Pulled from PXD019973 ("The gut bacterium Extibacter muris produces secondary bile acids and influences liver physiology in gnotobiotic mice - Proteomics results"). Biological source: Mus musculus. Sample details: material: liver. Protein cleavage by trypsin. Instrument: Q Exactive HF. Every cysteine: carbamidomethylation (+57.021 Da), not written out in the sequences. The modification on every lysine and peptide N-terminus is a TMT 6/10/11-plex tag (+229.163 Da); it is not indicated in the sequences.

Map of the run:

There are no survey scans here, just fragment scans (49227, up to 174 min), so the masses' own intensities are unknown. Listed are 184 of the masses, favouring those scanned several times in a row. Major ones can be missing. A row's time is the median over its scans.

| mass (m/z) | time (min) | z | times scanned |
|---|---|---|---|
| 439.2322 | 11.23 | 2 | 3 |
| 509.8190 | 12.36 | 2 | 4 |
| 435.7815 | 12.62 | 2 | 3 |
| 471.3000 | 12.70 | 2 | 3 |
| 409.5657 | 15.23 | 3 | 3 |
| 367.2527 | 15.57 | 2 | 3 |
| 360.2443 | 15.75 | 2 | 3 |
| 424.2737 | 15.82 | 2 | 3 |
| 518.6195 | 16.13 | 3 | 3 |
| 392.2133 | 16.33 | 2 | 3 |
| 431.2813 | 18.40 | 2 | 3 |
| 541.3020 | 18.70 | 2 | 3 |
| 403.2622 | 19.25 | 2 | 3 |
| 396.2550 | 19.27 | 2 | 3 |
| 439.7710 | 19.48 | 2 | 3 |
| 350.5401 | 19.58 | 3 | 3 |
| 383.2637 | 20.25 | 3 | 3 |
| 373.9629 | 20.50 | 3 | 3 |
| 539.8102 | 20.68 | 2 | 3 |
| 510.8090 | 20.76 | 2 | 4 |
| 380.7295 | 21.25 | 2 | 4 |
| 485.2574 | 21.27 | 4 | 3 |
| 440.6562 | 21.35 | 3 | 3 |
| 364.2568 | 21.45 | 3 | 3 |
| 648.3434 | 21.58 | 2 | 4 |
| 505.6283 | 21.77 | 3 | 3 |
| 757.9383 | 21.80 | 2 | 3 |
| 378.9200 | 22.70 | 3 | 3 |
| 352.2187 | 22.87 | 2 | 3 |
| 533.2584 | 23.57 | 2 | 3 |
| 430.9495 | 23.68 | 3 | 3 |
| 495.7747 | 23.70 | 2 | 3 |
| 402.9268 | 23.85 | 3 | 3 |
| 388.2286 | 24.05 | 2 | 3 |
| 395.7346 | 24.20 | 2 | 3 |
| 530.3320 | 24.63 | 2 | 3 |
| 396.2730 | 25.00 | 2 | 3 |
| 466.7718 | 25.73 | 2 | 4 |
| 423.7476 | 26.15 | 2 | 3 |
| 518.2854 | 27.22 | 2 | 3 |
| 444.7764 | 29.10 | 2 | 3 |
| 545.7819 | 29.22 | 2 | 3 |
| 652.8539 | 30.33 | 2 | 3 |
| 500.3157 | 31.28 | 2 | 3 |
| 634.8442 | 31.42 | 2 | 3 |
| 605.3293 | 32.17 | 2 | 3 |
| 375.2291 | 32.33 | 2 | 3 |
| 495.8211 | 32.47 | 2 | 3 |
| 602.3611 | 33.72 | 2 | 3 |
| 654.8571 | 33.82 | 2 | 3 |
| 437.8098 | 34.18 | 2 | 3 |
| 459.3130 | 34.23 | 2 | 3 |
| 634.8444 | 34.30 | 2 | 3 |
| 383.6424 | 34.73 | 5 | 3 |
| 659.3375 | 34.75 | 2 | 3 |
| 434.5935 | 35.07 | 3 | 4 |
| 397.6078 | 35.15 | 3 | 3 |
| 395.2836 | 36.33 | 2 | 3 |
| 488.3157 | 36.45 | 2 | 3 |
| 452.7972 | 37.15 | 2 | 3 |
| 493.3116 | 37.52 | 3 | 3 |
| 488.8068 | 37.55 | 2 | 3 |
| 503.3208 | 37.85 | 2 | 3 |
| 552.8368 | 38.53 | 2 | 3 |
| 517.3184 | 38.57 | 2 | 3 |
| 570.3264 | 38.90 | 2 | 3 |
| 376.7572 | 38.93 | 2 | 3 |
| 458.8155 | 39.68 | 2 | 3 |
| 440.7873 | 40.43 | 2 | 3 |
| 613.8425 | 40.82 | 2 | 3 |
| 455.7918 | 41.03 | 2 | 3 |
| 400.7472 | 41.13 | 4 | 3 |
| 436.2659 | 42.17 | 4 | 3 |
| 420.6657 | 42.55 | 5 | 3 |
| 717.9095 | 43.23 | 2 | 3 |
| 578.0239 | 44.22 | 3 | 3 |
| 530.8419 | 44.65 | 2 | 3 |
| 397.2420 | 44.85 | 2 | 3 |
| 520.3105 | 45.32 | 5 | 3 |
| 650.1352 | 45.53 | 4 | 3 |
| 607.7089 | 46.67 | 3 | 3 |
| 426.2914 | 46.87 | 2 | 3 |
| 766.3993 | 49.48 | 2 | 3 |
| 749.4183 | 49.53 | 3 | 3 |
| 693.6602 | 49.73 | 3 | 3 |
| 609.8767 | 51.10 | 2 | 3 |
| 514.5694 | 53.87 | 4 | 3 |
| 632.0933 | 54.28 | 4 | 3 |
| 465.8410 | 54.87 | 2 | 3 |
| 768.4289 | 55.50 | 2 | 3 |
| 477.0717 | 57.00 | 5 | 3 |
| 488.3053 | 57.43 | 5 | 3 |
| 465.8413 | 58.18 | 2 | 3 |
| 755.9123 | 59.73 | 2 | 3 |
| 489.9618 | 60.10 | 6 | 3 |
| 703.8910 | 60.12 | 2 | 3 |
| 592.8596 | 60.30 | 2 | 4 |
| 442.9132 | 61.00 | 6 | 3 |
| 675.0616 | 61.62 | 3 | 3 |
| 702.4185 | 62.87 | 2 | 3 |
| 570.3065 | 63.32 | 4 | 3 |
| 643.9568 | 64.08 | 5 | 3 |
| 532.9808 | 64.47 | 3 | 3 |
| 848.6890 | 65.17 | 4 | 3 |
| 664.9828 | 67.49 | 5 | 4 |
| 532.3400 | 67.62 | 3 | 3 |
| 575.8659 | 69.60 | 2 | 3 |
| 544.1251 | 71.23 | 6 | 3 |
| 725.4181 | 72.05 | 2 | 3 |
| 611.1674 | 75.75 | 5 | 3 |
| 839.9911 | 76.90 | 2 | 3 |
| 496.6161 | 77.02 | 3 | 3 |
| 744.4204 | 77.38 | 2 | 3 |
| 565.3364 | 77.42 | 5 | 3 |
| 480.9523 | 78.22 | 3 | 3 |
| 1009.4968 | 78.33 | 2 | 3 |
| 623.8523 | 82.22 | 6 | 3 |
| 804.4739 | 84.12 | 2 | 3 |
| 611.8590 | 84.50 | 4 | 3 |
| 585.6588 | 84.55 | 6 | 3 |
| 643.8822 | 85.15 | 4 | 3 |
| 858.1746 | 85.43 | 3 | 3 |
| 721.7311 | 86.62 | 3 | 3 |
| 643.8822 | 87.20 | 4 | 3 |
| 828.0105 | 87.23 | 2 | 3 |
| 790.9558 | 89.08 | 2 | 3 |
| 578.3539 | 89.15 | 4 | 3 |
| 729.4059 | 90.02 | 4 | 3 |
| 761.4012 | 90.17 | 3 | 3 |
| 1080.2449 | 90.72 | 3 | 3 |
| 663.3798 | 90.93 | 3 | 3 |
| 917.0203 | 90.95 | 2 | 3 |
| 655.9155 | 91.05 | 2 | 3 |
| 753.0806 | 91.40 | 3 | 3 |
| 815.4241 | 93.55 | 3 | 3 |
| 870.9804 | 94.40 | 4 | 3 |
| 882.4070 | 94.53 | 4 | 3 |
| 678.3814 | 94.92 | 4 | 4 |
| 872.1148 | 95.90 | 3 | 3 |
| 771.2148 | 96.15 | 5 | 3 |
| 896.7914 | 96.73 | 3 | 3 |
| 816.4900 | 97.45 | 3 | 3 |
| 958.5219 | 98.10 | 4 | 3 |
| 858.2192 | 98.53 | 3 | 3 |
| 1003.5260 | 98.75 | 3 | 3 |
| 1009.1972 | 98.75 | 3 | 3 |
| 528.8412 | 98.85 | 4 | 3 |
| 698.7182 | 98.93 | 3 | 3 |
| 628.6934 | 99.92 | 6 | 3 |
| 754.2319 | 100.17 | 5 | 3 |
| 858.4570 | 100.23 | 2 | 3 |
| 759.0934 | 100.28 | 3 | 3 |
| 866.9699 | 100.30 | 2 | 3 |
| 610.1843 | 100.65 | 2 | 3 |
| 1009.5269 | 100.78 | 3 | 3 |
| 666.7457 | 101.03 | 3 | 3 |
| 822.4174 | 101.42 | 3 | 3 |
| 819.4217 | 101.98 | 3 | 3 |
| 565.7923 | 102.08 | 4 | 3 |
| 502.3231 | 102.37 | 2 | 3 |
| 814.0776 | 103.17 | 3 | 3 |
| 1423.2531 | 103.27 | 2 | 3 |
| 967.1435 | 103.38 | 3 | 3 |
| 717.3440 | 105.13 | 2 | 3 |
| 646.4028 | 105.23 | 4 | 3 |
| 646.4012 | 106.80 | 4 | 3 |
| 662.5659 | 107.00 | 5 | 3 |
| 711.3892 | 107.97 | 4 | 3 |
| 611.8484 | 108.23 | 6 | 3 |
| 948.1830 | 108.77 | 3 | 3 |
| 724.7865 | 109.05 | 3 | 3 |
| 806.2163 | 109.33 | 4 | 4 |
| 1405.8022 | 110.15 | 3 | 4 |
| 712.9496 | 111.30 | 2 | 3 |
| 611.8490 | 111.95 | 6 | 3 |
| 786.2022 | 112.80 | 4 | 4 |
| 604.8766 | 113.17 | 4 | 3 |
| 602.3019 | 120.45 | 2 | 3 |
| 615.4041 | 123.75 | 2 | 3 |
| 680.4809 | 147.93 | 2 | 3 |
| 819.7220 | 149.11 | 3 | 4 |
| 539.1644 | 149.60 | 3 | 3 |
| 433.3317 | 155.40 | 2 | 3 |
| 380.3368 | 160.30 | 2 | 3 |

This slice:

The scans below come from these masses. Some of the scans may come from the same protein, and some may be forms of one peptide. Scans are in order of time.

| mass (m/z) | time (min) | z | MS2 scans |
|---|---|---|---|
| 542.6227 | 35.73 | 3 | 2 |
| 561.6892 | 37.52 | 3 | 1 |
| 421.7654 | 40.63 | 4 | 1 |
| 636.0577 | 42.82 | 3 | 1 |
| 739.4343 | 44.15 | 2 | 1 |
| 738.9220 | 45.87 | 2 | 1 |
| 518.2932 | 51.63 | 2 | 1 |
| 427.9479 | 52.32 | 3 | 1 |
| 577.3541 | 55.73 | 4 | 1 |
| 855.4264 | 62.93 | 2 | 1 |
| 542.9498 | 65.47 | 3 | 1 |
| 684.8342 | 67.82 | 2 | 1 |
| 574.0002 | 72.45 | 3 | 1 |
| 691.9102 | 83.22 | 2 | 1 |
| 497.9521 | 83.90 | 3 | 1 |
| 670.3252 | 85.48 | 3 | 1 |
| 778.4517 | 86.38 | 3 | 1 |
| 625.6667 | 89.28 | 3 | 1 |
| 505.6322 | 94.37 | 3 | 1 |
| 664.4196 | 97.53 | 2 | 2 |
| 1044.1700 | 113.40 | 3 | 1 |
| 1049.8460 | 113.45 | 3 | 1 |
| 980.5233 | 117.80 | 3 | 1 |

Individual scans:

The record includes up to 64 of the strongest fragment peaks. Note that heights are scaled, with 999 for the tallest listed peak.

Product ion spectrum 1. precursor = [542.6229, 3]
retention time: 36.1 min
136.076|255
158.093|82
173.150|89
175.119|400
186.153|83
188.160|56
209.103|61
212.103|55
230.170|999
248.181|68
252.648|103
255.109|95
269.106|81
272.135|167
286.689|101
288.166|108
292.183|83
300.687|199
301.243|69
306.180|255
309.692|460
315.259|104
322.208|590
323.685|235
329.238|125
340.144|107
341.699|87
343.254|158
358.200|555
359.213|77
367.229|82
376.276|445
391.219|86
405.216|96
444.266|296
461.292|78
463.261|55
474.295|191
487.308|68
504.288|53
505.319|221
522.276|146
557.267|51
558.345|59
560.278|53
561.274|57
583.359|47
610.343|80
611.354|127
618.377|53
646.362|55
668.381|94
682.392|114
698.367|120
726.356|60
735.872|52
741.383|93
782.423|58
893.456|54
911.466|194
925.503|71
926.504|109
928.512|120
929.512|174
First choice: VDRN[+0.9840]ENYEK
Chance of being right: 0.99
Other possibilities: nothing close
Source protein: Fatty acid-binding protein, intestinal (Fabp2, P55050)
Peaks accounted for: immonium Y at 136.08 | cleaved tag at 230.17 | b3++ at 300.69 | a1 at 301.24 | b1 at 329.24 | b4++ at 358.20 | y1 at 376.28 | b2 at 444.27 | y2-H2O at 487.31 | y2 at 505.32 | b7++ at 561.27 | y3 at 668.38 | b4-NH3 at 698.37 | y4 at 782.42 | y5-H2O at 893.46 | y5 at 911.47

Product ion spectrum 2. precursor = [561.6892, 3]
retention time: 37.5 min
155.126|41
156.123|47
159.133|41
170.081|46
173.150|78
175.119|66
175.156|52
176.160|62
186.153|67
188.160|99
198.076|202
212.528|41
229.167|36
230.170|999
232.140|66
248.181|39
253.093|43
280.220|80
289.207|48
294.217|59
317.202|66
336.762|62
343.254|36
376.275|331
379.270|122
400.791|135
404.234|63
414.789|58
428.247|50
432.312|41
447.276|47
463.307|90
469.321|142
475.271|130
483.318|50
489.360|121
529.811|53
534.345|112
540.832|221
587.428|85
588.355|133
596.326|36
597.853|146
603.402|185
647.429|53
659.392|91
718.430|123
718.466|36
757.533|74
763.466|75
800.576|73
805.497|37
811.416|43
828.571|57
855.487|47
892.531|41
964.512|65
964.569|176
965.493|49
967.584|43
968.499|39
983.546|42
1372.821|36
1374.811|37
First choice: KLGAHDNLK
Chance of being right: 0.99
Other possibilities: nothing close
Source protein: Fatty acid-binding protein, intestinal (Fabp2, P55050)
Peaks accounted for: cleaved tag at 230.17 | b1++ at 294.22 | y1 at 376.28 | b3++ at 379.27 | b4++ at 414.79 | y5++ at 428.25 | b5++ at 483.32 | y2 at 489.36 | b6++ at 540.83 | b1 at 587.43 | b7++ at 597.85 | y3 at 603.40 | y4 at 718.43 | b3 at 757.53 | a4 at 800.58 | b4 at 828.57 | y5 at 855.49 | y7 at 983.55
Looks chimeric with: SSALASK (2+, m/z 561.35): b2 at 404.23 | y2 at 463.31 | b3 at 475.27 | y3 at 534.35 | b4 at 588.36 | y4 at 647.43 | b5 at 659.39 | y5 at 718.47 | y6 at 805.50

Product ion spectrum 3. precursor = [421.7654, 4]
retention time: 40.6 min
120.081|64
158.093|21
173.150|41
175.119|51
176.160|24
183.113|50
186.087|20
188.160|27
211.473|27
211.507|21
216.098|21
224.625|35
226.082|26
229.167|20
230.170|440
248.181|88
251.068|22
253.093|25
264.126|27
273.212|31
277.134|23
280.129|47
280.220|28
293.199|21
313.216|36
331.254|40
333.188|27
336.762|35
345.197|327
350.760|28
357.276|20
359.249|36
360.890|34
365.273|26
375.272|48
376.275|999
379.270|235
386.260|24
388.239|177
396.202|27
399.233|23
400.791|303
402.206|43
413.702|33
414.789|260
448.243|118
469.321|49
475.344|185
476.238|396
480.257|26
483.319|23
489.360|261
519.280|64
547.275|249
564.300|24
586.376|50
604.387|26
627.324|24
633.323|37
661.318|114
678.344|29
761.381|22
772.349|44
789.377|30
Compared with scan 2, this peptide measures about 0.99 Da heavier. The peaks in common include scan 2's b3++, b4++, b5++, y1 and y2. Shifted by that mass: that scan's y3 to 604.39.
First choice: KLGAHDN[+0.9840]LK
Chance of being right: 0.98
Other possibilities: nothing close
Source protein: Fatty acid-binding protein, intestinal (Fabp2, P55050)
Peaks accounted for: cleaved tag at 230.17 | b2++ at 350.76 | y1-NH3 at 359.25 | b6+++ at 360.89 | y1 at 376.28 | b3++ at 379.27 | b7+++ at 399.23 | b4++ at 414.79 | b5++ at 483.32 | y2 at 489.36 | y3-H2O at 586.38 | y3 at 604.39

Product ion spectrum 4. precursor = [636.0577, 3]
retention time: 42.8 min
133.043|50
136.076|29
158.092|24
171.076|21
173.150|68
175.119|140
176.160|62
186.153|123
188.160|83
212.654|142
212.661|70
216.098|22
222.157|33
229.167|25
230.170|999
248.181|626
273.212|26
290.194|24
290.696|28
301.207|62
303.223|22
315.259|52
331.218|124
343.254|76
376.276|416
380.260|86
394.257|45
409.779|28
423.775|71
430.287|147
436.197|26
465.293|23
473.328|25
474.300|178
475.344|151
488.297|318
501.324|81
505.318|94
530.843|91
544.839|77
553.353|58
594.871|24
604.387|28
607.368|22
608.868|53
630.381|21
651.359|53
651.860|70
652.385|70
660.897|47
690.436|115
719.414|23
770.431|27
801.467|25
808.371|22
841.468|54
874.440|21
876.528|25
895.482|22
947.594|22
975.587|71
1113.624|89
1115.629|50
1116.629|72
First choice: AKTSEIQSQVK
Chance of being right: 0.99
Other possibilities: nothing close
Source protein: Apolipoprotein A-II (Apoa2, Q6LD55)
Peaks accounted for: cleaved tag at 230.17 | a1 at 273.21 | b1 at 301.21 | y1 at 376.28 | b3++ at 380.26 | b4++ at 423.78 | y2 at 475.34 | b5++ at 488.30 | b6++ at 544.84 | b7++ at 608.87 | prec-NH3+++ at 630.38 | b8++ at 652.39 | y4 at 690.44 | y5-NH3 at 801.47 | a5 at 947.59 | b5 at 975.59

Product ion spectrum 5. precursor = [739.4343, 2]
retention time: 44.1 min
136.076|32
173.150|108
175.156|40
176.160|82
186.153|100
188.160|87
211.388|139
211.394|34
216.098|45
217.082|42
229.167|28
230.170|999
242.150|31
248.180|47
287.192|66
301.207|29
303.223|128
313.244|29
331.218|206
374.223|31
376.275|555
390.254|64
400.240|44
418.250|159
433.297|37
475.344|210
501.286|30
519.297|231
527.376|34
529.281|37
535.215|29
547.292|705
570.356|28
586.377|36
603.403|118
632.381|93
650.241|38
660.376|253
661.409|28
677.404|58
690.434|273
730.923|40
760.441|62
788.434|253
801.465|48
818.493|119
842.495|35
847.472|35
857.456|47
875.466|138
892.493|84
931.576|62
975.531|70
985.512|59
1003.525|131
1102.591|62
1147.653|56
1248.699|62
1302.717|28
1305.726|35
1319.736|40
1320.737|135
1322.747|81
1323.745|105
Relative to scan 4, this peptide measures about 428.30 Da lighter. Shared peaks include that scan's y1, y2 and y4. Shifted by that mass: scan 4's b5 to 547.29 (b3 here).
First choice: TSEIQSQVK
Chance of being right: 0.99
Other possibilities: nothing close
Source protein: Apolipoprotein A-II (Apoa2, Q6LD55)
Peaks accounted for: int(QS) at 216.10 | int(SE) at 217.08 | cleaved tag at 230.17 | int(IQ) at 242.15 | a1 at 303.22 | b1 at 331.22 | y1 at 376.28 | a2 at 390.25 | b2-H2O at 400.24 | b2 at 418.25 | y2 at 475.34 | a3 at 519.30 | b3-H2O at 529.28 | b3 at 547.29 | y3-NH3 at 586.38 | y3 at 603.40 | a4 at 632.38 | b4 at 660.38 | y4 at 690.43 | prec-NH3++ at 730.92 | a5 at 760.44 | b5 at 788.43 | y5-NH3 at 801.47 | y5 at 818.49 | a6 at 847.47 | b6-H2O at 857.46 | b6 at 875.47 | y6 at 931.58 | a7 at 975.53 | b7-H2O at 985.51 | b7 at 1003.53 | b8 at 1102.59 | y8 at 1147.65

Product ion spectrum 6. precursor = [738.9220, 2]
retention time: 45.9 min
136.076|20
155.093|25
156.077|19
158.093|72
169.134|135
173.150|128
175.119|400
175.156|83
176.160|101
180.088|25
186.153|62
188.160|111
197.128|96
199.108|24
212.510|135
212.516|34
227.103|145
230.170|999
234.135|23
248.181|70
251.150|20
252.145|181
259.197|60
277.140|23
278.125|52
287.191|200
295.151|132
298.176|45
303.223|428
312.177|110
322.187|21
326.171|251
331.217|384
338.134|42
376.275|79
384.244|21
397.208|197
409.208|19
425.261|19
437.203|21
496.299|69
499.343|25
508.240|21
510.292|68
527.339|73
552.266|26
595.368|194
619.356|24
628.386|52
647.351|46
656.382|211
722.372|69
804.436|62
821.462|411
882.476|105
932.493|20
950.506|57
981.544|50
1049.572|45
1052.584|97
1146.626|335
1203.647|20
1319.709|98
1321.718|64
First choice: TPVEPEVAIHR
Chance of being right: 0.99
Other possibilities: nothing close
Source protein: Small ribosomal subunit protein uS10 (Rps20, P60867)
Peaks accounted for: y1-NH3 at 158.09 | int(PV-CO) at 169.13 | y1 at 175.12 | int(PV) at 197.13 | int(EP-CO) at 199.11 | int(EP) at 227.10 | cleaved tag at 230.17 | int(IH) at 251.15 | y2-NH3 at 295.15 | a1 at 303.22 | y2 at 312.18 | int(AIH) at 322.19 | int(PVE) at 326.17 | b1 at 331.22 | int(PEVA) at 397.21 | y3 at 425.26 | y4 at 496.30 | a3 at 499.34 | int(PEVAI) at 510.29 | b3 at 527.34 | int(PVEPE) at 552.27 | y5 at 595.37 | a4 at 628.39 | int(PEVAIH) at 647.35 | b4 at 656.38 | y7-NH3 at 804.44 | y7 at 821.46 | b6 at 882.48 | y8-H2O at 932.49 | y8 at 950.51 | b7 at 981.54 | y9 at 1049.57 | b8 at 1052.58 | y10 at 1146.63

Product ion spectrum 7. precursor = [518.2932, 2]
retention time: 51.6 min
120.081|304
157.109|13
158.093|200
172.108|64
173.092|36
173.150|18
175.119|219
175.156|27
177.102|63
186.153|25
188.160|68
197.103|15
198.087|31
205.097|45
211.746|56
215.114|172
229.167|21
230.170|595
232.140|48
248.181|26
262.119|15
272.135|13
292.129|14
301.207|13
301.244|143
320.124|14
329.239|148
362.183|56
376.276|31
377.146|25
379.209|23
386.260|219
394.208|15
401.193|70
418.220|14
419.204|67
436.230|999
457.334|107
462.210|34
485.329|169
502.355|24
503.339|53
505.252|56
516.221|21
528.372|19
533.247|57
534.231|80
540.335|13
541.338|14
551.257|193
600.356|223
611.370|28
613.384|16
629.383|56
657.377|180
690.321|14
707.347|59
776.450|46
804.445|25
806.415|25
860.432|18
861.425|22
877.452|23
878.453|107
First choice: VGVN[+0.9840]GFGR
Chance of being right: 0.99
Other possibilities: nothing close
Source protein: Glyceraldehyde-3-phosphate dehydrogenase (Gapdh, P16858)
Peaks accounted for: immonium F at 120.08 | y1-H2O at 157.11 | y1-NH3 at 158.09 | y1 at 175.12 | int(GF-CO) at 177.10 | int(GF) at 205.10 | y2-NH3 at 215.11 | cleaved tag at 230.17 | y2 at 232.14 | int(GFG) at 262.12 | a1 at 301.24 | int(N[+0.9840]GF) at 320.12 | b1 at 329.24 | y3-NH3 at 362.18 | int(N[+0.9840]GFG) at 377.15 | y3 at 379.21 | b2 at 386.26 | y4-H2O at 418.22 | y4-NH3 at 419.20 | y4 at 436.23 | a3 at 457.33 | b3 at 485.33 | y5-NH3 at 534.23 | y5 at 551.26 | b4 at 600.36 | a5 at 629.38 | b5 at 657.38 | y7-NH3 at 690.32 | y7 at 707.35 | a6 at 776.45 | b6 at 804.45

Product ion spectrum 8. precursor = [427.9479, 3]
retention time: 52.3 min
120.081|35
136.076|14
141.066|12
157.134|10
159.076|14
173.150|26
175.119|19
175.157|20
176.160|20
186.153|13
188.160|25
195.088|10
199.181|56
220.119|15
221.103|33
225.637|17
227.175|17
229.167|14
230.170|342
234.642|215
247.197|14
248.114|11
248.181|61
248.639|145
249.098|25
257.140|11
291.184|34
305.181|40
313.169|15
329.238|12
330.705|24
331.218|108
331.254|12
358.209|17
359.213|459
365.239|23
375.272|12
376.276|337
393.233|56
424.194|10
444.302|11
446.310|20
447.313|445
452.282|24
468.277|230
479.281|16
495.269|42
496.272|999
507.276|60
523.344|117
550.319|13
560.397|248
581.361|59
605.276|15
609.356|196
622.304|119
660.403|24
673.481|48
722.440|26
First choice: EHLLLAK
Chance of being right: 0.98
Other possibilities: nothing close
Source protein: Elongation factor Tu, mitochondrial (Tufm, Q8BFR5)
Peaks accounted for: int(LL-CO) at 199.18 | int(LL) at 227.18 | cleaved tag at 230.17 | b2++ at 248.64 | b3++ at 305.18 | a1 at 331.22 | b1 at 359.21 | y1 at 376.28 | y2 at 447.31 | a2 at 468.28 | b2 at 496.27 | y3 at 560.40 | a3 at 581.36 | b3 at 609.36 | y4 at 673.48 | b4 at 722.44

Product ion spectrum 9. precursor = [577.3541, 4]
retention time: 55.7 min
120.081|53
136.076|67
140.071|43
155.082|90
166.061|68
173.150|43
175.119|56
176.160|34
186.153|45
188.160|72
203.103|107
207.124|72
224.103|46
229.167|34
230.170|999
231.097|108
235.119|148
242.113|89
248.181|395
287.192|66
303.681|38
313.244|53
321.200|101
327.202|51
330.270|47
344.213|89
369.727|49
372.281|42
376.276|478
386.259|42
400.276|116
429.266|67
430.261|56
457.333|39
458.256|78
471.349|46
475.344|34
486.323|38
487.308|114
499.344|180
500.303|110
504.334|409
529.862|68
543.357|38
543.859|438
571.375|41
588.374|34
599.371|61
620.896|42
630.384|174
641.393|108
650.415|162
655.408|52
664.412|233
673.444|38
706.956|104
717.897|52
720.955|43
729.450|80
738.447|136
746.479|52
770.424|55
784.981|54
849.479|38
First choice: GLVMVKPGSIQPHQK
Chance of being right: 0.99
Other possibilities: nothing close
Source protein: Elongation factor Tu, mitochondrial (Tufm, Q8BFR5)
Peaks accounted for: int(PG) at 155.08 | int(PH-CO) at 207.12 | int(PGS-H2O) at 224.10 | cleaved tag at 230.17 | int(PH) at 235.12 | int(PGS) at 242.11 | b1 at 287.19 | y3++ at 321.20 | y6+++ at 327.20 | y4++ at 369.73 | a2 at 372.28 | y1 at 376.28 | b2 at 400.28 | int(VK) at 457.33 | a3 at 471.35 | y2-H2O at 486.32 | y2-NH3 at 487.31 | b3 at 499.34 | y2 at 504.33 | b6++ at 543.86 | int(MVK) at 588.37 | int(KPGS) at 599.37 | b8++ at 620.90 | b4 at 630.38 | y3 at 641.39 | b9-H2O++ at 655.41 | b9++ at 664.41 | b10++ at 720.96 | b5 at 729.45 | y4 at 738.45 | b11++ at 784.98 | y5-NH3 at 849.48

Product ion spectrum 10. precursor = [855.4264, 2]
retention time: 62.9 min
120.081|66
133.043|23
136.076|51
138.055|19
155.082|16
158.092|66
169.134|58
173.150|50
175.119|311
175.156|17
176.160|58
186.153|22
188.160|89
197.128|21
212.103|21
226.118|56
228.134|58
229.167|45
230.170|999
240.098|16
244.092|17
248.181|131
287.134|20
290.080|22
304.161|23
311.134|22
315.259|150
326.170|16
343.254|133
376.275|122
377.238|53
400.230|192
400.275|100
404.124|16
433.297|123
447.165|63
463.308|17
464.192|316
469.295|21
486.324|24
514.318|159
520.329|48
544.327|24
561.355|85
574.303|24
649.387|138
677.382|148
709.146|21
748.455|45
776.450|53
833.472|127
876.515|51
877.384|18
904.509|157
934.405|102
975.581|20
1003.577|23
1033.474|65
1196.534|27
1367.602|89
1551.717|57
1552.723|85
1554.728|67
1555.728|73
First choice: LGNYVGAVQDCER
Chance of being right: 0.99
Other possibilities: nothing close
Source protein: Small glutamine-rich tetratricopeptide repeat-containing protein alpha (Sgta, Q8BJU0)
Peaks accounted for: immonium C(cam) at 133.04 | immonium Y at 136.08 | y1-NH3 at 158.09 | y1 at 175.12 | int(VQ) at 228.13 | cleaved tag at 230.17 | int(QD) at 244.09 | y2-NH3 at 287.13 | int(CE) at 290.08 | y2 at 304.16 | a1 at 315.26 | b1 at 343.25 | b2 at 400.28 | int(QDC) at 404.12 | y3-NH3 at 447.17 | y3 at 464.19 | a3 at 486.32 | b3 at 514.32 | a4 at 649.39 | b4 at 677.38 | a5 at 748.46 | b5 at 776.45 | b6 at 833.47 | a7 at 876.52 | y7 at 877.38 | b7 at 904.51 | y8 at 934.41 | a8 at 975.58 | b8 at 1003.58 | y9 at 1033.47 | y10 at 1196.53 | y12 at 1367.60

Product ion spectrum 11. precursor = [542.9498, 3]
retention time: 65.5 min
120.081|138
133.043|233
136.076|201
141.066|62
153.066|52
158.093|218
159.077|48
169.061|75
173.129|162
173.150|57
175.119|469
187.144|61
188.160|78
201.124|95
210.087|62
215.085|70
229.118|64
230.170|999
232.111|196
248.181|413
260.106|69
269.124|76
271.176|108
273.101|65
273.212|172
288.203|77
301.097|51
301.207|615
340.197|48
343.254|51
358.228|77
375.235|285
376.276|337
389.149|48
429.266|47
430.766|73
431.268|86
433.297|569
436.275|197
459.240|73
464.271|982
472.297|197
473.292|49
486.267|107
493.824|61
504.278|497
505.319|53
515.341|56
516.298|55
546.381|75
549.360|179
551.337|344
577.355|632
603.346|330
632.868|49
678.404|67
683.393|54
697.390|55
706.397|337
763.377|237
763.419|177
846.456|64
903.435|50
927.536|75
First choice: AYLEGTCVESLR
Chance of being right: 0.99
Other possibilities: nothing close
Source protein: a variant or close relative of H-2 class I histocompatibility antigen, D-K alpha chain (H2-D1, P14426)
Peaks accounted for: immonium C(cam) at 133.04 | immonium Y at 136.08 | int(GT-H2O) at 141.07 | y1-NH3 at 158.09 | int(GT) at 159.08 | int(SL-CO) at 173.13 | y1 at 175.12 | int(SL) at 201.12 | int(VE) at 229.12 | cleaved tag at 230.17 | int(CV-CO) at 232.11 | int(CV) at 260.11 | y2-NH3 at 271.18 | a1 at 273.21 | y2 at 288.20 | b1 at 301.21 | y3 at 375.24 | int(CVE) at 389.15 | a2 at 436.28 | b2 at 464.27 | y4-H2O at 486.27 | y4 at 504.28 | a3 at 549.36 | b3 at 577.36 | y5 at 603.35 | a4 at 678.40 | b4 at 706.40 | y6 at 763.38 | b5 at 763.42 | b6-H2O at 846.46 | y8-H2O at 903.44

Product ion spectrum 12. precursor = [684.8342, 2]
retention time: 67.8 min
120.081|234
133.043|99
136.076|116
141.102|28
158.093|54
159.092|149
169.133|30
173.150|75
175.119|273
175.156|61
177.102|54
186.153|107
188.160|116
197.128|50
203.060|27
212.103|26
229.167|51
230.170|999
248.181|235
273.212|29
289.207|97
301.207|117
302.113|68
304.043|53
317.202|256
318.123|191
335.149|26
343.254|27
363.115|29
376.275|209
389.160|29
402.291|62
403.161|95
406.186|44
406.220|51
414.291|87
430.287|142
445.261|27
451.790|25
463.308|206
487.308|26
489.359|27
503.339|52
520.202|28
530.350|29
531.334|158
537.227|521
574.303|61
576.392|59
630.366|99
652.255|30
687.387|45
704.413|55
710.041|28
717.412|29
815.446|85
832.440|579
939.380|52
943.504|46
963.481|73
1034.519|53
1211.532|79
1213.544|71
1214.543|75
First choice: SLTWDMACR
Chance of being right: 0.99
Other possibilities: nothing close
Source protein: Elongation factor Tu, mitochondrial (Tufm, Q8BFR5)
Peaks accounted for: immonium C(cam) at 133.04 | y1-NH3 at 158.09 | immonium W at 159.09 | y1 at 175.12 | cleaved tag at 230.17 | a1 at 289.21 | int(WD) at 302.11 | b1 at 317.20 | y2-NH3 at 318.12 | y2 at 335.15 | int(MAC) at 363.12 | y3-NH3 at 389.16 | a2 at 402.29 | int(TWD) at 403.16 | y3 at 406.19 | b2 at 430.29 | a3 at 503.34 | y4-NH3 at 520.20 | b3 at 531.33 | y4 at 537.23 | y5 at 652.26 | b4 at 717.41 | b5 at 832.44 | y7 at 939.38 | b6 at 963.48 | b7 at 1034.52

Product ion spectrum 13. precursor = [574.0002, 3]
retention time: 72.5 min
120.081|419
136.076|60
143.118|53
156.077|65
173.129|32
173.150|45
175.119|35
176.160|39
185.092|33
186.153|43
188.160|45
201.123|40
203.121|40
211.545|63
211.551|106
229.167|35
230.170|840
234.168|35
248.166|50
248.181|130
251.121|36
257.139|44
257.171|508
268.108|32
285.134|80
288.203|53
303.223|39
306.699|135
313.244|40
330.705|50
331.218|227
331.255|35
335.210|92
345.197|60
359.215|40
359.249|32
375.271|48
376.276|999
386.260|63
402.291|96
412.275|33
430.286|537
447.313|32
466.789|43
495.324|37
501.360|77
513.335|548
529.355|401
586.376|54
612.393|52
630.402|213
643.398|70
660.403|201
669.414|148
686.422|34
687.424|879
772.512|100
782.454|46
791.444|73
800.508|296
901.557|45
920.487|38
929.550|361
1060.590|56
First choice: TVVTGIEMFHK
Chance of being right: 0.99
Other possibilities: nothing close
Source protein: Elongation factor Tu, mitochondrial (Tufm, Q8BFR5)
Peaks accounted for: immonium F at 120.08 | int(VT-CO) at 173.13 | int(VT) at 201.12 | cleaved tag at 230.17 | int(FH-CO) at 257.14 | y2++ at 257.17 | int(FH) at 285.13 | a1 at 303.22 | y3++ at 330.71 | b1 at 331.22 | y1-NH3 at 359.25 | y1 at 376.28 | a2 at 402.29 | b2-H2O at 412.28 | b2 at 430.29 | y2-H2O at 495.32 | a3 at 501.36 | y2 at 513.34 | b3 at 529.36 | b4-H2O at 612.39 | b4 at 630.40 | y3 at 660.40 | b5-H2O at 669.41 | b5 at 687.42 | a6 at 772.51 | y4 at 791.44 | b6 at 800.51 | a7 at 901.56 | y5 at 920.49 | b7 at 929.55 | b8 at 1060.59

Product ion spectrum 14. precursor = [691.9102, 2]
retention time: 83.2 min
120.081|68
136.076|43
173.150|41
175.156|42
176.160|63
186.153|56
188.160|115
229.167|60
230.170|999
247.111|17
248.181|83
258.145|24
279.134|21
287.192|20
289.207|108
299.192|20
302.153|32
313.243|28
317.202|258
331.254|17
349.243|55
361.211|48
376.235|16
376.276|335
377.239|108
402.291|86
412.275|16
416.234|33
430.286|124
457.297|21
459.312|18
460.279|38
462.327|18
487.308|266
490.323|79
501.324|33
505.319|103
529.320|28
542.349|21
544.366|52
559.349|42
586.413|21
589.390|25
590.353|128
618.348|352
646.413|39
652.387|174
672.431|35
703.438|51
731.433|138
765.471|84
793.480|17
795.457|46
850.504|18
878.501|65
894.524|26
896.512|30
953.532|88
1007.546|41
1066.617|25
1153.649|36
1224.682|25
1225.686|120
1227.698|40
First choice: SLGMIFEK
Chance of being right: 0.99
Other possibilities: nothing close
Source protein: Ornithine transcarbamylase, mitochondrial (Otc, P11725)
Peaks accounted for: immonium F at 120.08 | cleaved tag at 230.17 | a1 at 289.21 | int(LGM) at 302.15 | b1 at 317.20 | y1 at 376.28 | a2 at 402.29 | b2-H2O at 412.28 | b2 at 430.29 | a3 at 459.31 | b3 at 487.31 | y2 at 505.32 | a4 at 590.35 | b4 at 618.35 | y3 at 652.39 | a5 at 703.44 | b5 at 731.43 | y4 at 765.47 | a6 at 850.50 | b6 at 878.50 | y5 at 896.51 | y6 at 953.53 | b7 at 1007.55 | y7 at 1066.62
Looks chimeric with: FLVGFTNK (2+, m/z 692.42): b2 at 490.32 | b3 at 589.39 | b4 at 646.41 | b5 at 793.48 | y5 at 795.46 | b6 at 894.52

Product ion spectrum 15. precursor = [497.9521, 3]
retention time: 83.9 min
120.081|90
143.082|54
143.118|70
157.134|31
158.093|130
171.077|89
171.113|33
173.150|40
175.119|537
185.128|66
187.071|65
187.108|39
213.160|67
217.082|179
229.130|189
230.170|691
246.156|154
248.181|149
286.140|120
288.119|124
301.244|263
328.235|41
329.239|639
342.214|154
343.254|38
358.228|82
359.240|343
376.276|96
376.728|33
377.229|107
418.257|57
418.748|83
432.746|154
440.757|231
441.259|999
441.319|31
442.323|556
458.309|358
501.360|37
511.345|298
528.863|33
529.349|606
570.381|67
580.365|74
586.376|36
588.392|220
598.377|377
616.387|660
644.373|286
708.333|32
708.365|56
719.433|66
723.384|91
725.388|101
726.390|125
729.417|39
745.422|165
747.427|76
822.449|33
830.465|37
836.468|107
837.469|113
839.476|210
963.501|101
First choice: VLSSMTDAVLAR
Chance of being right: 0.99
Other possibilities: nothing close
Source protein: Ornithine transcarbamylase, mitochondrial (Otc, P11725)
Peaks accounted for: int(AV-CO) at 143.12 | int(LA-CO) at 157.13 | y1-NH3 at 158.09 | int(AV) at 171.11 | y1 at 175.12 | int(LA) at 185.13 | int(DA) at 187.07 | int(VL) at 213.16 | int(TD) at 217.08 | y2-NH3 at 229.13 | cleaved tag at 230.17 | y2 at 246.16 | int(DAV) at 286.14 | int(TDA) at 288.12 | a1 at 301.24 | b1 at 329.24 | y3-NH3 at 342.21 | y3 at 359.24 | b2 at 442.32 | y4 at 458.31 | a3 at 501.36 | b3-H2O at 511.35 | b3 at 529.35 | a4 at 588.39 | b4-H2O at 598.38 | b4 at 616.39 | y6 at 644.37 | a5 at 719.43 | b5-H2O at 729.42 | y7 at 745.42 | b5 at 747.43 | b6-H2O at 830.47 | b7 at 963.50

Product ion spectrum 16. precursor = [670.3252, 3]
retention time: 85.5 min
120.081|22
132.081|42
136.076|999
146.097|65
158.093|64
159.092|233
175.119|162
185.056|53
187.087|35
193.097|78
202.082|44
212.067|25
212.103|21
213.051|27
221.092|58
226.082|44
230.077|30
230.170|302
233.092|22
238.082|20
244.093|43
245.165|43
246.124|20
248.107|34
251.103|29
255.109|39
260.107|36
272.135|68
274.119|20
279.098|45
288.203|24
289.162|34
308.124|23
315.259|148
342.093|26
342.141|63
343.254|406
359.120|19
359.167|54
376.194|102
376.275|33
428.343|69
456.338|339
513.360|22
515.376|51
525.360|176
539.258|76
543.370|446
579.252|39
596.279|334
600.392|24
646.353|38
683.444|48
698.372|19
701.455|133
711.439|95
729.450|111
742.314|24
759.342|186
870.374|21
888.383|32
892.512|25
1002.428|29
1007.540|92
First choice: LISWYDNEYGYSNR
Chance of being right: 0.99
Other possibilities: nothing close
Source protein: Glyceraldehyde-3-phosphate dehydrogenase (Gapdh, P16858)
Peaks accounted for: immonium Y at 136.08 | y1-NH3 at 158.09 | immonium W at 159.09 | y1 at 175.12 | int(YG-CO) at 193.10 | int(SN) at 202.08 | int(YG) at 221.09 | int(NE-H2O) at 226.08 | int(DN) at 230.08 | cleaved tag at 230.17 | int(YS-H2O) at 233.09 | int(NE) at 244.09 | int(SW-CO) at 246.12 | int(YS) at 251.10 | y2-NH3 at 272.14 | int(SW) at 274.12 | int(YD) at 279.10 | y2 at 289.16 | int(GYS) at 308.12 | a1 at 315.26 | b1 at 343.25 | int(DNE) at 359.12 | y3-NH3 at 359.17 | y3 at 376.19 | a2 at 428.34 | b2 at 456.34 | a3 at 515.38 | b3-H2O at 525.36 | y4 at 539.26 | b3 at 543.37 | y5-NH3 at 579.25 | y5 at 596.28 | a4 at 701.46 | b4-H2O at 711.44 | b4 at 729.45 | y6-NH3 at 742.31 | y6 at 759.34 | y7-H2O at 870.37 | y7 at 888.38 | b5 at 892.51 | y8 at 1002.43 | b6 at 1007.54

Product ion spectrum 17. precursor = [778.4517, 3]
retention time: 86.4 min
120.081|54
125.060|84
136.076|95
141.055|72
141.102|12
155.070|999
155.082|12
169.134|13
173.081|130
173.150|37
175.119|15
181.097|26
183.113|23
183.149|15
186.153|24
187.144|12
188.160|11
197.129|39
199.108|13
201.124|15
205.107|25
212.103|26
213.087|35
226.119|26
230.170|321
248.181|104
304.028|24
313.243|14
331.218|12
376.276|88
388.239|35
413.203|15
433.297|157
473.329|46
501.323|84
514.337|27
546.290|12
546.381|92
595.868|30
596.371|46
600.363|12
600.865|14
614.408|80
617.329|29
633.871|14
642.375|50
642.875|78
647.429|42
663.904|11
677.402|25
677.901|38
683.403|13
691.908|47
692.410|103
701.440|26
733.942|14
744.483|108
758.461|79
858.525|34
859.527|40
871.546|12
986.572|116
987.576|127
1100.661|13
First choice: unidentified

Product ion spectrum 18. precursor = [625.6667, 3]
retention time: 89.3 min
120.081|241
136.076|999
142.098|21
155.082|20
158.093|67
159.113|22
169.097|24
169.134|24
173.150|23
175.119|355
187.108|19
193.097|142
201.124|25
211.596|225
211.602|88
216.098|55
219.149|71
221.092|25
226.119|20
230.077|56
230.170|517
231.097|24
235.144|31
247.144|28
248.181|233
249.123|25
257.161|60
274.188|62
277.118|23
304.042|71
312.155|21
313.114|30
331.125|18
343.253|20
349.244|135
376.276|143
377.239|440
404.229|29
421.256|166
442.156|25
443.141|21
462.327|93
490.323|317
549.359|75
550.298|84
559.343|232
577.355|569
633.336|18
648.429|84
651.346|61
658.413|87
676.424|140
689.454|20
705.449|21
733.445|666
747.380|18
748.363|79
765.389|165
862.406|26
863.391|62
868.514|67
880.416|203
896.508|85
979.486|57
First choice: FISVGYVDNTEFVR
Chance of being right: 0.99
Other possibilities: nothing close
Source protein: H-2 class I histocompatibility antigen, D-K alpha chain (H2-D1, P14426)
Peaks accounted for: immonium F at 120.08 | immonium Y at 136.08 | y1-NH3 at 158.09 | int(SV-CO) at 159.11 | int(SV-H2O) at 169.10 | y1 at 175.12 | int(SV) at 187.11 | int(GY-CO) at 193.10 | int(IS) at 201.12 | int(NT) at 216.10 | int(FV-CO) at 219.15 | int(GY) at 221.09 | int(DN) at 230.08 | cleaved tag at 230.17 | int(TE) at 231.10 | int(FV) at 247.14 | int(EF-CO) at 249.12 | y2-NH3 at 257.16 | y2 at 274.19 | int(EF) at 277.12 | int(DNT-H2O) at 313.11 | int(DNT) at 331.13 | a1 at 349.24 | b1 at 377.24 | y3-NH3 at 404.23 | y3 at 421.26 | a2 at 462.33 | b2 at 490.32 | a3 at 549.36 | y4 at 550.30 | b3-H2O at 559.34 | b3 at 577.36 | y5-H2O at 633.34 | a4 at 648.43 | y5 at 651.35 | b4-H2O at 658.41 | b4 at 676.42 | a5 at 705.45 | b5 at 733.45 | y6-H2O at 747.38 | y6-NH3 at 748.36 | y6 at 765.39 | y7-H2O at 862.41 | y7-NH3 at 863.39 | a6 at 868.51 | y7 at 880.42 | b6 at 896.51 | y8 at 979.49

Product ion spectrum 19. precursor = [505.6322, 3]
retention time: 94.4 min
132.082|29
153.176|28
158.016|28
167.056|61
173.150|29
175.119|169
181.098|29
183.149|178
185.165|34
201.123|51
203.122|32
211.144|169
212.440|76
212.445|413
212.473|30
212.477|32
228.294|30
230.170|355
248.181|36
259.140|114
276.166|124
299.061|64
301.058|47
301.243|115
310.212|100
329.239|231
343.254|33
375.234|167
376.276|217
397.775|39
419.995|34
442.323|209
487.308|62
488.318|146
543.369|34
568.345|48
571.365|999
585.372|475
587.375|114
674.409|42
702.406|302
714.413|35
First choice: VLEMVEPLVTR
Chance of being right: 0.99
Other possibilities: nothing close
Source protein: Apolipoprotein C-IV (Apoc4, Q61268)
Peaks accounted for: y1 at 175.12 | int(PL-CO) at 183.15 | int(VT) at 201.12 | int(PL) at 211.14 | cleaved tag at 230.17 | y2-NH3 at 259.14 | y2 at 276.17 | a1 at 301.24 | int(PLV) at 310.21 | b1 at 329.24 | y3 at 375.23 | b2 at 442.32 | y4 at 488.32 | a3 at 543.37 | y5-NH3 at 568.35 | b3 at 571.37 | y5 at 585.37 | a4 at 674.41 | b4 at 702.41 | y6 at 714.41

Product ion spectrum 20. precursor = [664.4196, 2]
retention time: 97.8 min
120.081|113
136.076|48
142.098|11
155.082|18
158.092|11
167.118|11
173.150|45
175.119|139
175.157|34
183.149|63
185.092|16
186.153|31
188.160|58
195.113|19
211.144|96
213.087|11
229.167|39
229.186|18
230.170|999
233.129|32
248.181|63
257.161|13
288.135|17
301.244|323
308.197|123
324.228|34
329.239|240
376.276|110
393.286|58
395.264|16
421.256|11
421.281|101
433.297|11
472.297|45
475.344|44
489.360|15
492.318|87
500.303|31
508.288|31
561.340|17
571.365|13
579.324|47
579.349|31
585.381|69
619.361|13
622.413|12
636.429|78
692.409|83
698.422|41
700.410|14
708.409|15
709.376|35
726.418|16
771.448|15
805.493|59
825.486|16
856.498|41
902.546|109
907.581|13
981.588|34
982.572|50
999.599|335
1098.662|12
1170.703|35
First choice: VPPLIASFVR
Chance of being right: 0.99
Other possibilities: nothing close
Source protein: Glutathione S-transferase omega-1 (Gsto1, O09131)
Peaks accounted for: immonium F at 120.08 | y1-NH3 at 158.09 | y1 at 175.12 | cleaved tag at 230.17 | y2-NH3 at 257.16 | a1 at 301.24 | int(PPL) at 308.20 | int(PLI) at 324.23 | b1 at 329.24 | int(PLIA) at 395.26 | y3 at 421.26 | int(PPLI) at 421.28 | int(PPLIA) at 492.32 | y9++ at 500.30 | y4 at 508.29 | y5 at 579.32 | int(PPLIAS) at 579.35 | b4 at 636.43 | y6 at 692.41 | y7 at 805.49 | y8 at 902.55 | b7 at 907.58 | y9-H2O at 981.59 | y9-NH3 at 982.57 | y9 at 999.60

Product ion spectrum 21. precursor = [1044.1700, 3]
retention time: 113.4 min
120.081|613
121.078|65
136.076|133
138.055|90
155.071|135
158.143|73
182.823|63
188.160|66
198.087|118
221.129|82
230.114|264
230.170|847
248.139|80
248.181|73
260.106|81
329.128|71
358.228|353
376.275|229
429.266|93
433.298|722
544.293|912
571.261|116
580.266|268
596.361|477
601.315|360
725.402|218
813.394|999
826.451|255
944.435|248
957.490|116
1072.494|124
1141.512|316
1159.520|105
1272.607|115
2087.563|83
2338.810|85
First choice: QADGPDMQSLFTQYFQSMTEYGK
Chance of being right: 0.99
Other possibilities: nothing close
Source protein: Apolipoprotein A-II (Apoa2, Q6LD55)
Peaks accounted for: immonium F at 120.08 | immonium Y at 136.08 | int(TQ) at 230.11 | cleaved tag at 230.17 | int(MQ) at 260.11 | b1 at 358.23 | y1 at 376.28 | b2 at 429.27 | y2 at 433.30 | b3 at 544.29 | y3 at 596.36 | b4 at 601.32 | y4 at 725.40 | b6 at 813.39 | y5 at 826.45 | b7 at 944.44 | y6 at 957.49 | b8 at 1072.49 | b9-H2O at 1141.51 | b9 at 1159.52 | b10 at 1272.61

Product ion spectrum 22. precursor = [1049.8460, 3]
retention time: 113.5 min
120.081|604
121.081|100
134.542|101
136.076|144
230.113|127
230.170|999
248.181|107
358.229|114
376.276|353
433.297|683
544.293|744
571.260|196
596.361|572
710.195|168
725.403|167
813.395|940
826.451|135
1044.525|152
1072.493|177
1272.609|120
First choice: QADGPDMQSLFTQYFQSM[+15.9949]TEYGK selected as M+1
Chance of being right: 0.75
Other possibilities: QADGPDM[+15.9949]QSLFTQYFQSMTEYGK selected as M+1 (confidence 0.10)
Source protein: Apolipoprotein A-II (Apoa2, Q6LD55)
Peaks accounted for, taking the likeliest candidate: immonium F at 120.08 | immonium Y at 136.08 | int(TQ) at 230.11 | cleaved tag at 230.17 | b1 at 358.23 | y1 at 376.28 | y2 at 433.30 | b3 at 544.29 | y3 at 596.36 | y4 at 725.40 | b6 at 813.40 | y5 at 826.45 | b8 at 1072.49 | b10 at 1272.61

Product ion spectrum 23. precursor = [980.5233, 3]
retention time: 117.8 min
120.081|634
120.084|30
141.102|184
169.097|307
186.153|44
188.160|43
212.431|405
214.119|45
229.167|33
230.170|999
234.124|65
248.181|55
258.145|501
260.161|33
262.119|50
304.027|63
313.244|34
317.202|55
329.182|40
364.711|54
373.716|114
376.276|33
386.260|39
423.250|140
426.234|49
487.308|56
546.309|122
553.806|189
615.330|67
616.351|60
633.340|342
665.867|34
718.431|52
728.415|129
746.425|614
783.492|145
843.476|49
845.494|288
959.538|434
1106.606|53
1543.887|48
First choice: SAGTSLVNFFSSLMNLEEKPAPAA
Chance of being right: 0.90
Other possibilities: nothing close
Source protein: Apolipoprotein A-II (Apoa2, Q6LD55)
Peaks accounted for: immonium F at 120.08 | int(PA-CO) at 141.10 | int(PA) at 169.10 | int(VN) at 214.12 | cleaved tag at 230.17 | int(NF-CO) at 234.12 | y3 at 258.15 | int(NF) at 262.12 | b1 at 317.20 | y4 at 329.18 | y5 at 426.23 | int(EK) at 487.31 | b4 at 546.31 | b5-H2O at 615.33 | int(EEK) at 616.35 | b5 at 633.34 | a6 at 718.43 | b6-H2O at 728.42 | b6 at 746.43 | y6 at 783.49 | b7 at 845.49 | b8 at 959.54 | b9 at 1106.61

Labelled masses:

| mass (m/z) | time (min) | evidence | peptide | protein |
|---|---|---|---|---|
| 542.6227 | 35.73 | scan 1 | VDRN[+0.9840]ENYEK | Fabp2 |
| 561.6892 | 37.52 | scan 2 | KLGAHDNLK | Fabp2 |
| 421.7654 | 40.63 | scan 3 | KLGAHDN[+0.9840]LK | Fabp2 |
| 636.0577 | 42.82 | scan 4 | AKTSEIQSQVK | Apoa2 |
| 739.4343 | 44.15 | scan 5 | TSEIQSQVK | Apoa2 |
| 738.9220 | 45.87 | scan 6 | TPVEPEVAIHR | Rps20 |
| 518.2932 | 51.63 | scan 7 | VGVN[+0.9840]GFGR | Gapdh |
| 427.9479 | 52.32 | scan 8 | EHLLLAK | Tufm |
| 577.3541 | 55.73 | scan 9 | GLVMVKPGSIQPHQK | Tufm |
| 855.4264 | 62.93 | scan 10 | LGNYVGAVQDCER | Sgta |
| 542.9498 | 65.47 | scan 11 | AYLEGTCVESLR | a variant or close relative of H2-D1 |
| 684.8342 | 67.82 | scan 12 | SLTWDMACR | Tufm |
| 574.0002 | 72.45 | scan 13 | TVVTGIEMFHK | Tufm |
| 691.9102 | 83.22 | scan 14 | SLGMIFEK | Otc |
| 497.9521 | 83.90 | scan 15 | VLSSMTDAVLAR | Otc |
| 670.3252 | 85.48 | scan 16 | LISWYDNEYGYSNR | Gapdh |
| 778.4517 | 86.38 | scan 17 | unassigned | - |
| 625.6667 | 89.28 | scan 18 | FISVGYVDNTEFVR | H2-D1 |
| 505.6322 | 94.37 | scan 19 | VLEMVEPLVTR | Apoc4 |
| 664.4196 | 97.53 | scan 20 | VPPLIASFVR | Gsto1 |
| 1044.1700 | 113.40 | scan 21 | QADGPDMQSLFTQYFQSMTEYGK | Apoa2 |
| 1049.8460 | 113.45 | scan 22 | QADGPDMQSLFTQYFQSM[+15.9949]TEYGK selected as M+1 (site uncertain) | Apoa2 |
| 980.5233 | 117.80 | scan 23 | SAGTSLVNFFSSLMNLEEKPAPAA | Apoa2 |

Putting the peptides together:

- Scans 1, 2 and 3: 2 peptides of Fatty acid-binding protein, intestinal (Fabp2, P55050). These scans cover residues 9-17 and 30-38 of its 132 residues.
- Scans 4, 5, 21, 22 and 23: 4 peptides of Apolipoprotein A-II (Apoa2, Q6LD55). These scans cover residues 24-46, 52-62 and 78-101 of its 102 residues.
- Scans 7 and 16: 2 peptides of Glyceraldehyde-3-phosphate dehydrogenase (Gapdh, P16858). These scans cover residues 4-11 and 308-321 of its 333 residues.
- Scans 8, 9, 12 and 13: 4 peptides of Elongation factor Tu, mitochondrial (Tufm, Q8BFR5). These scans cover residues 163-169, 301-311, 337-351 and 380-388 of its 452 residues.
- Scans 11 and 18: 2 peptides of H-2 class I histocompatibility antigen, D-K alpha chain (H2-D1, P14426) or of its close relatives.
- Scans 14 and 15: 2 peptides of Ornithine transcarbamylase, mitochondrial (Otc, P11725). These scans cover residues 81-88 and 130-141 of its 354 residues.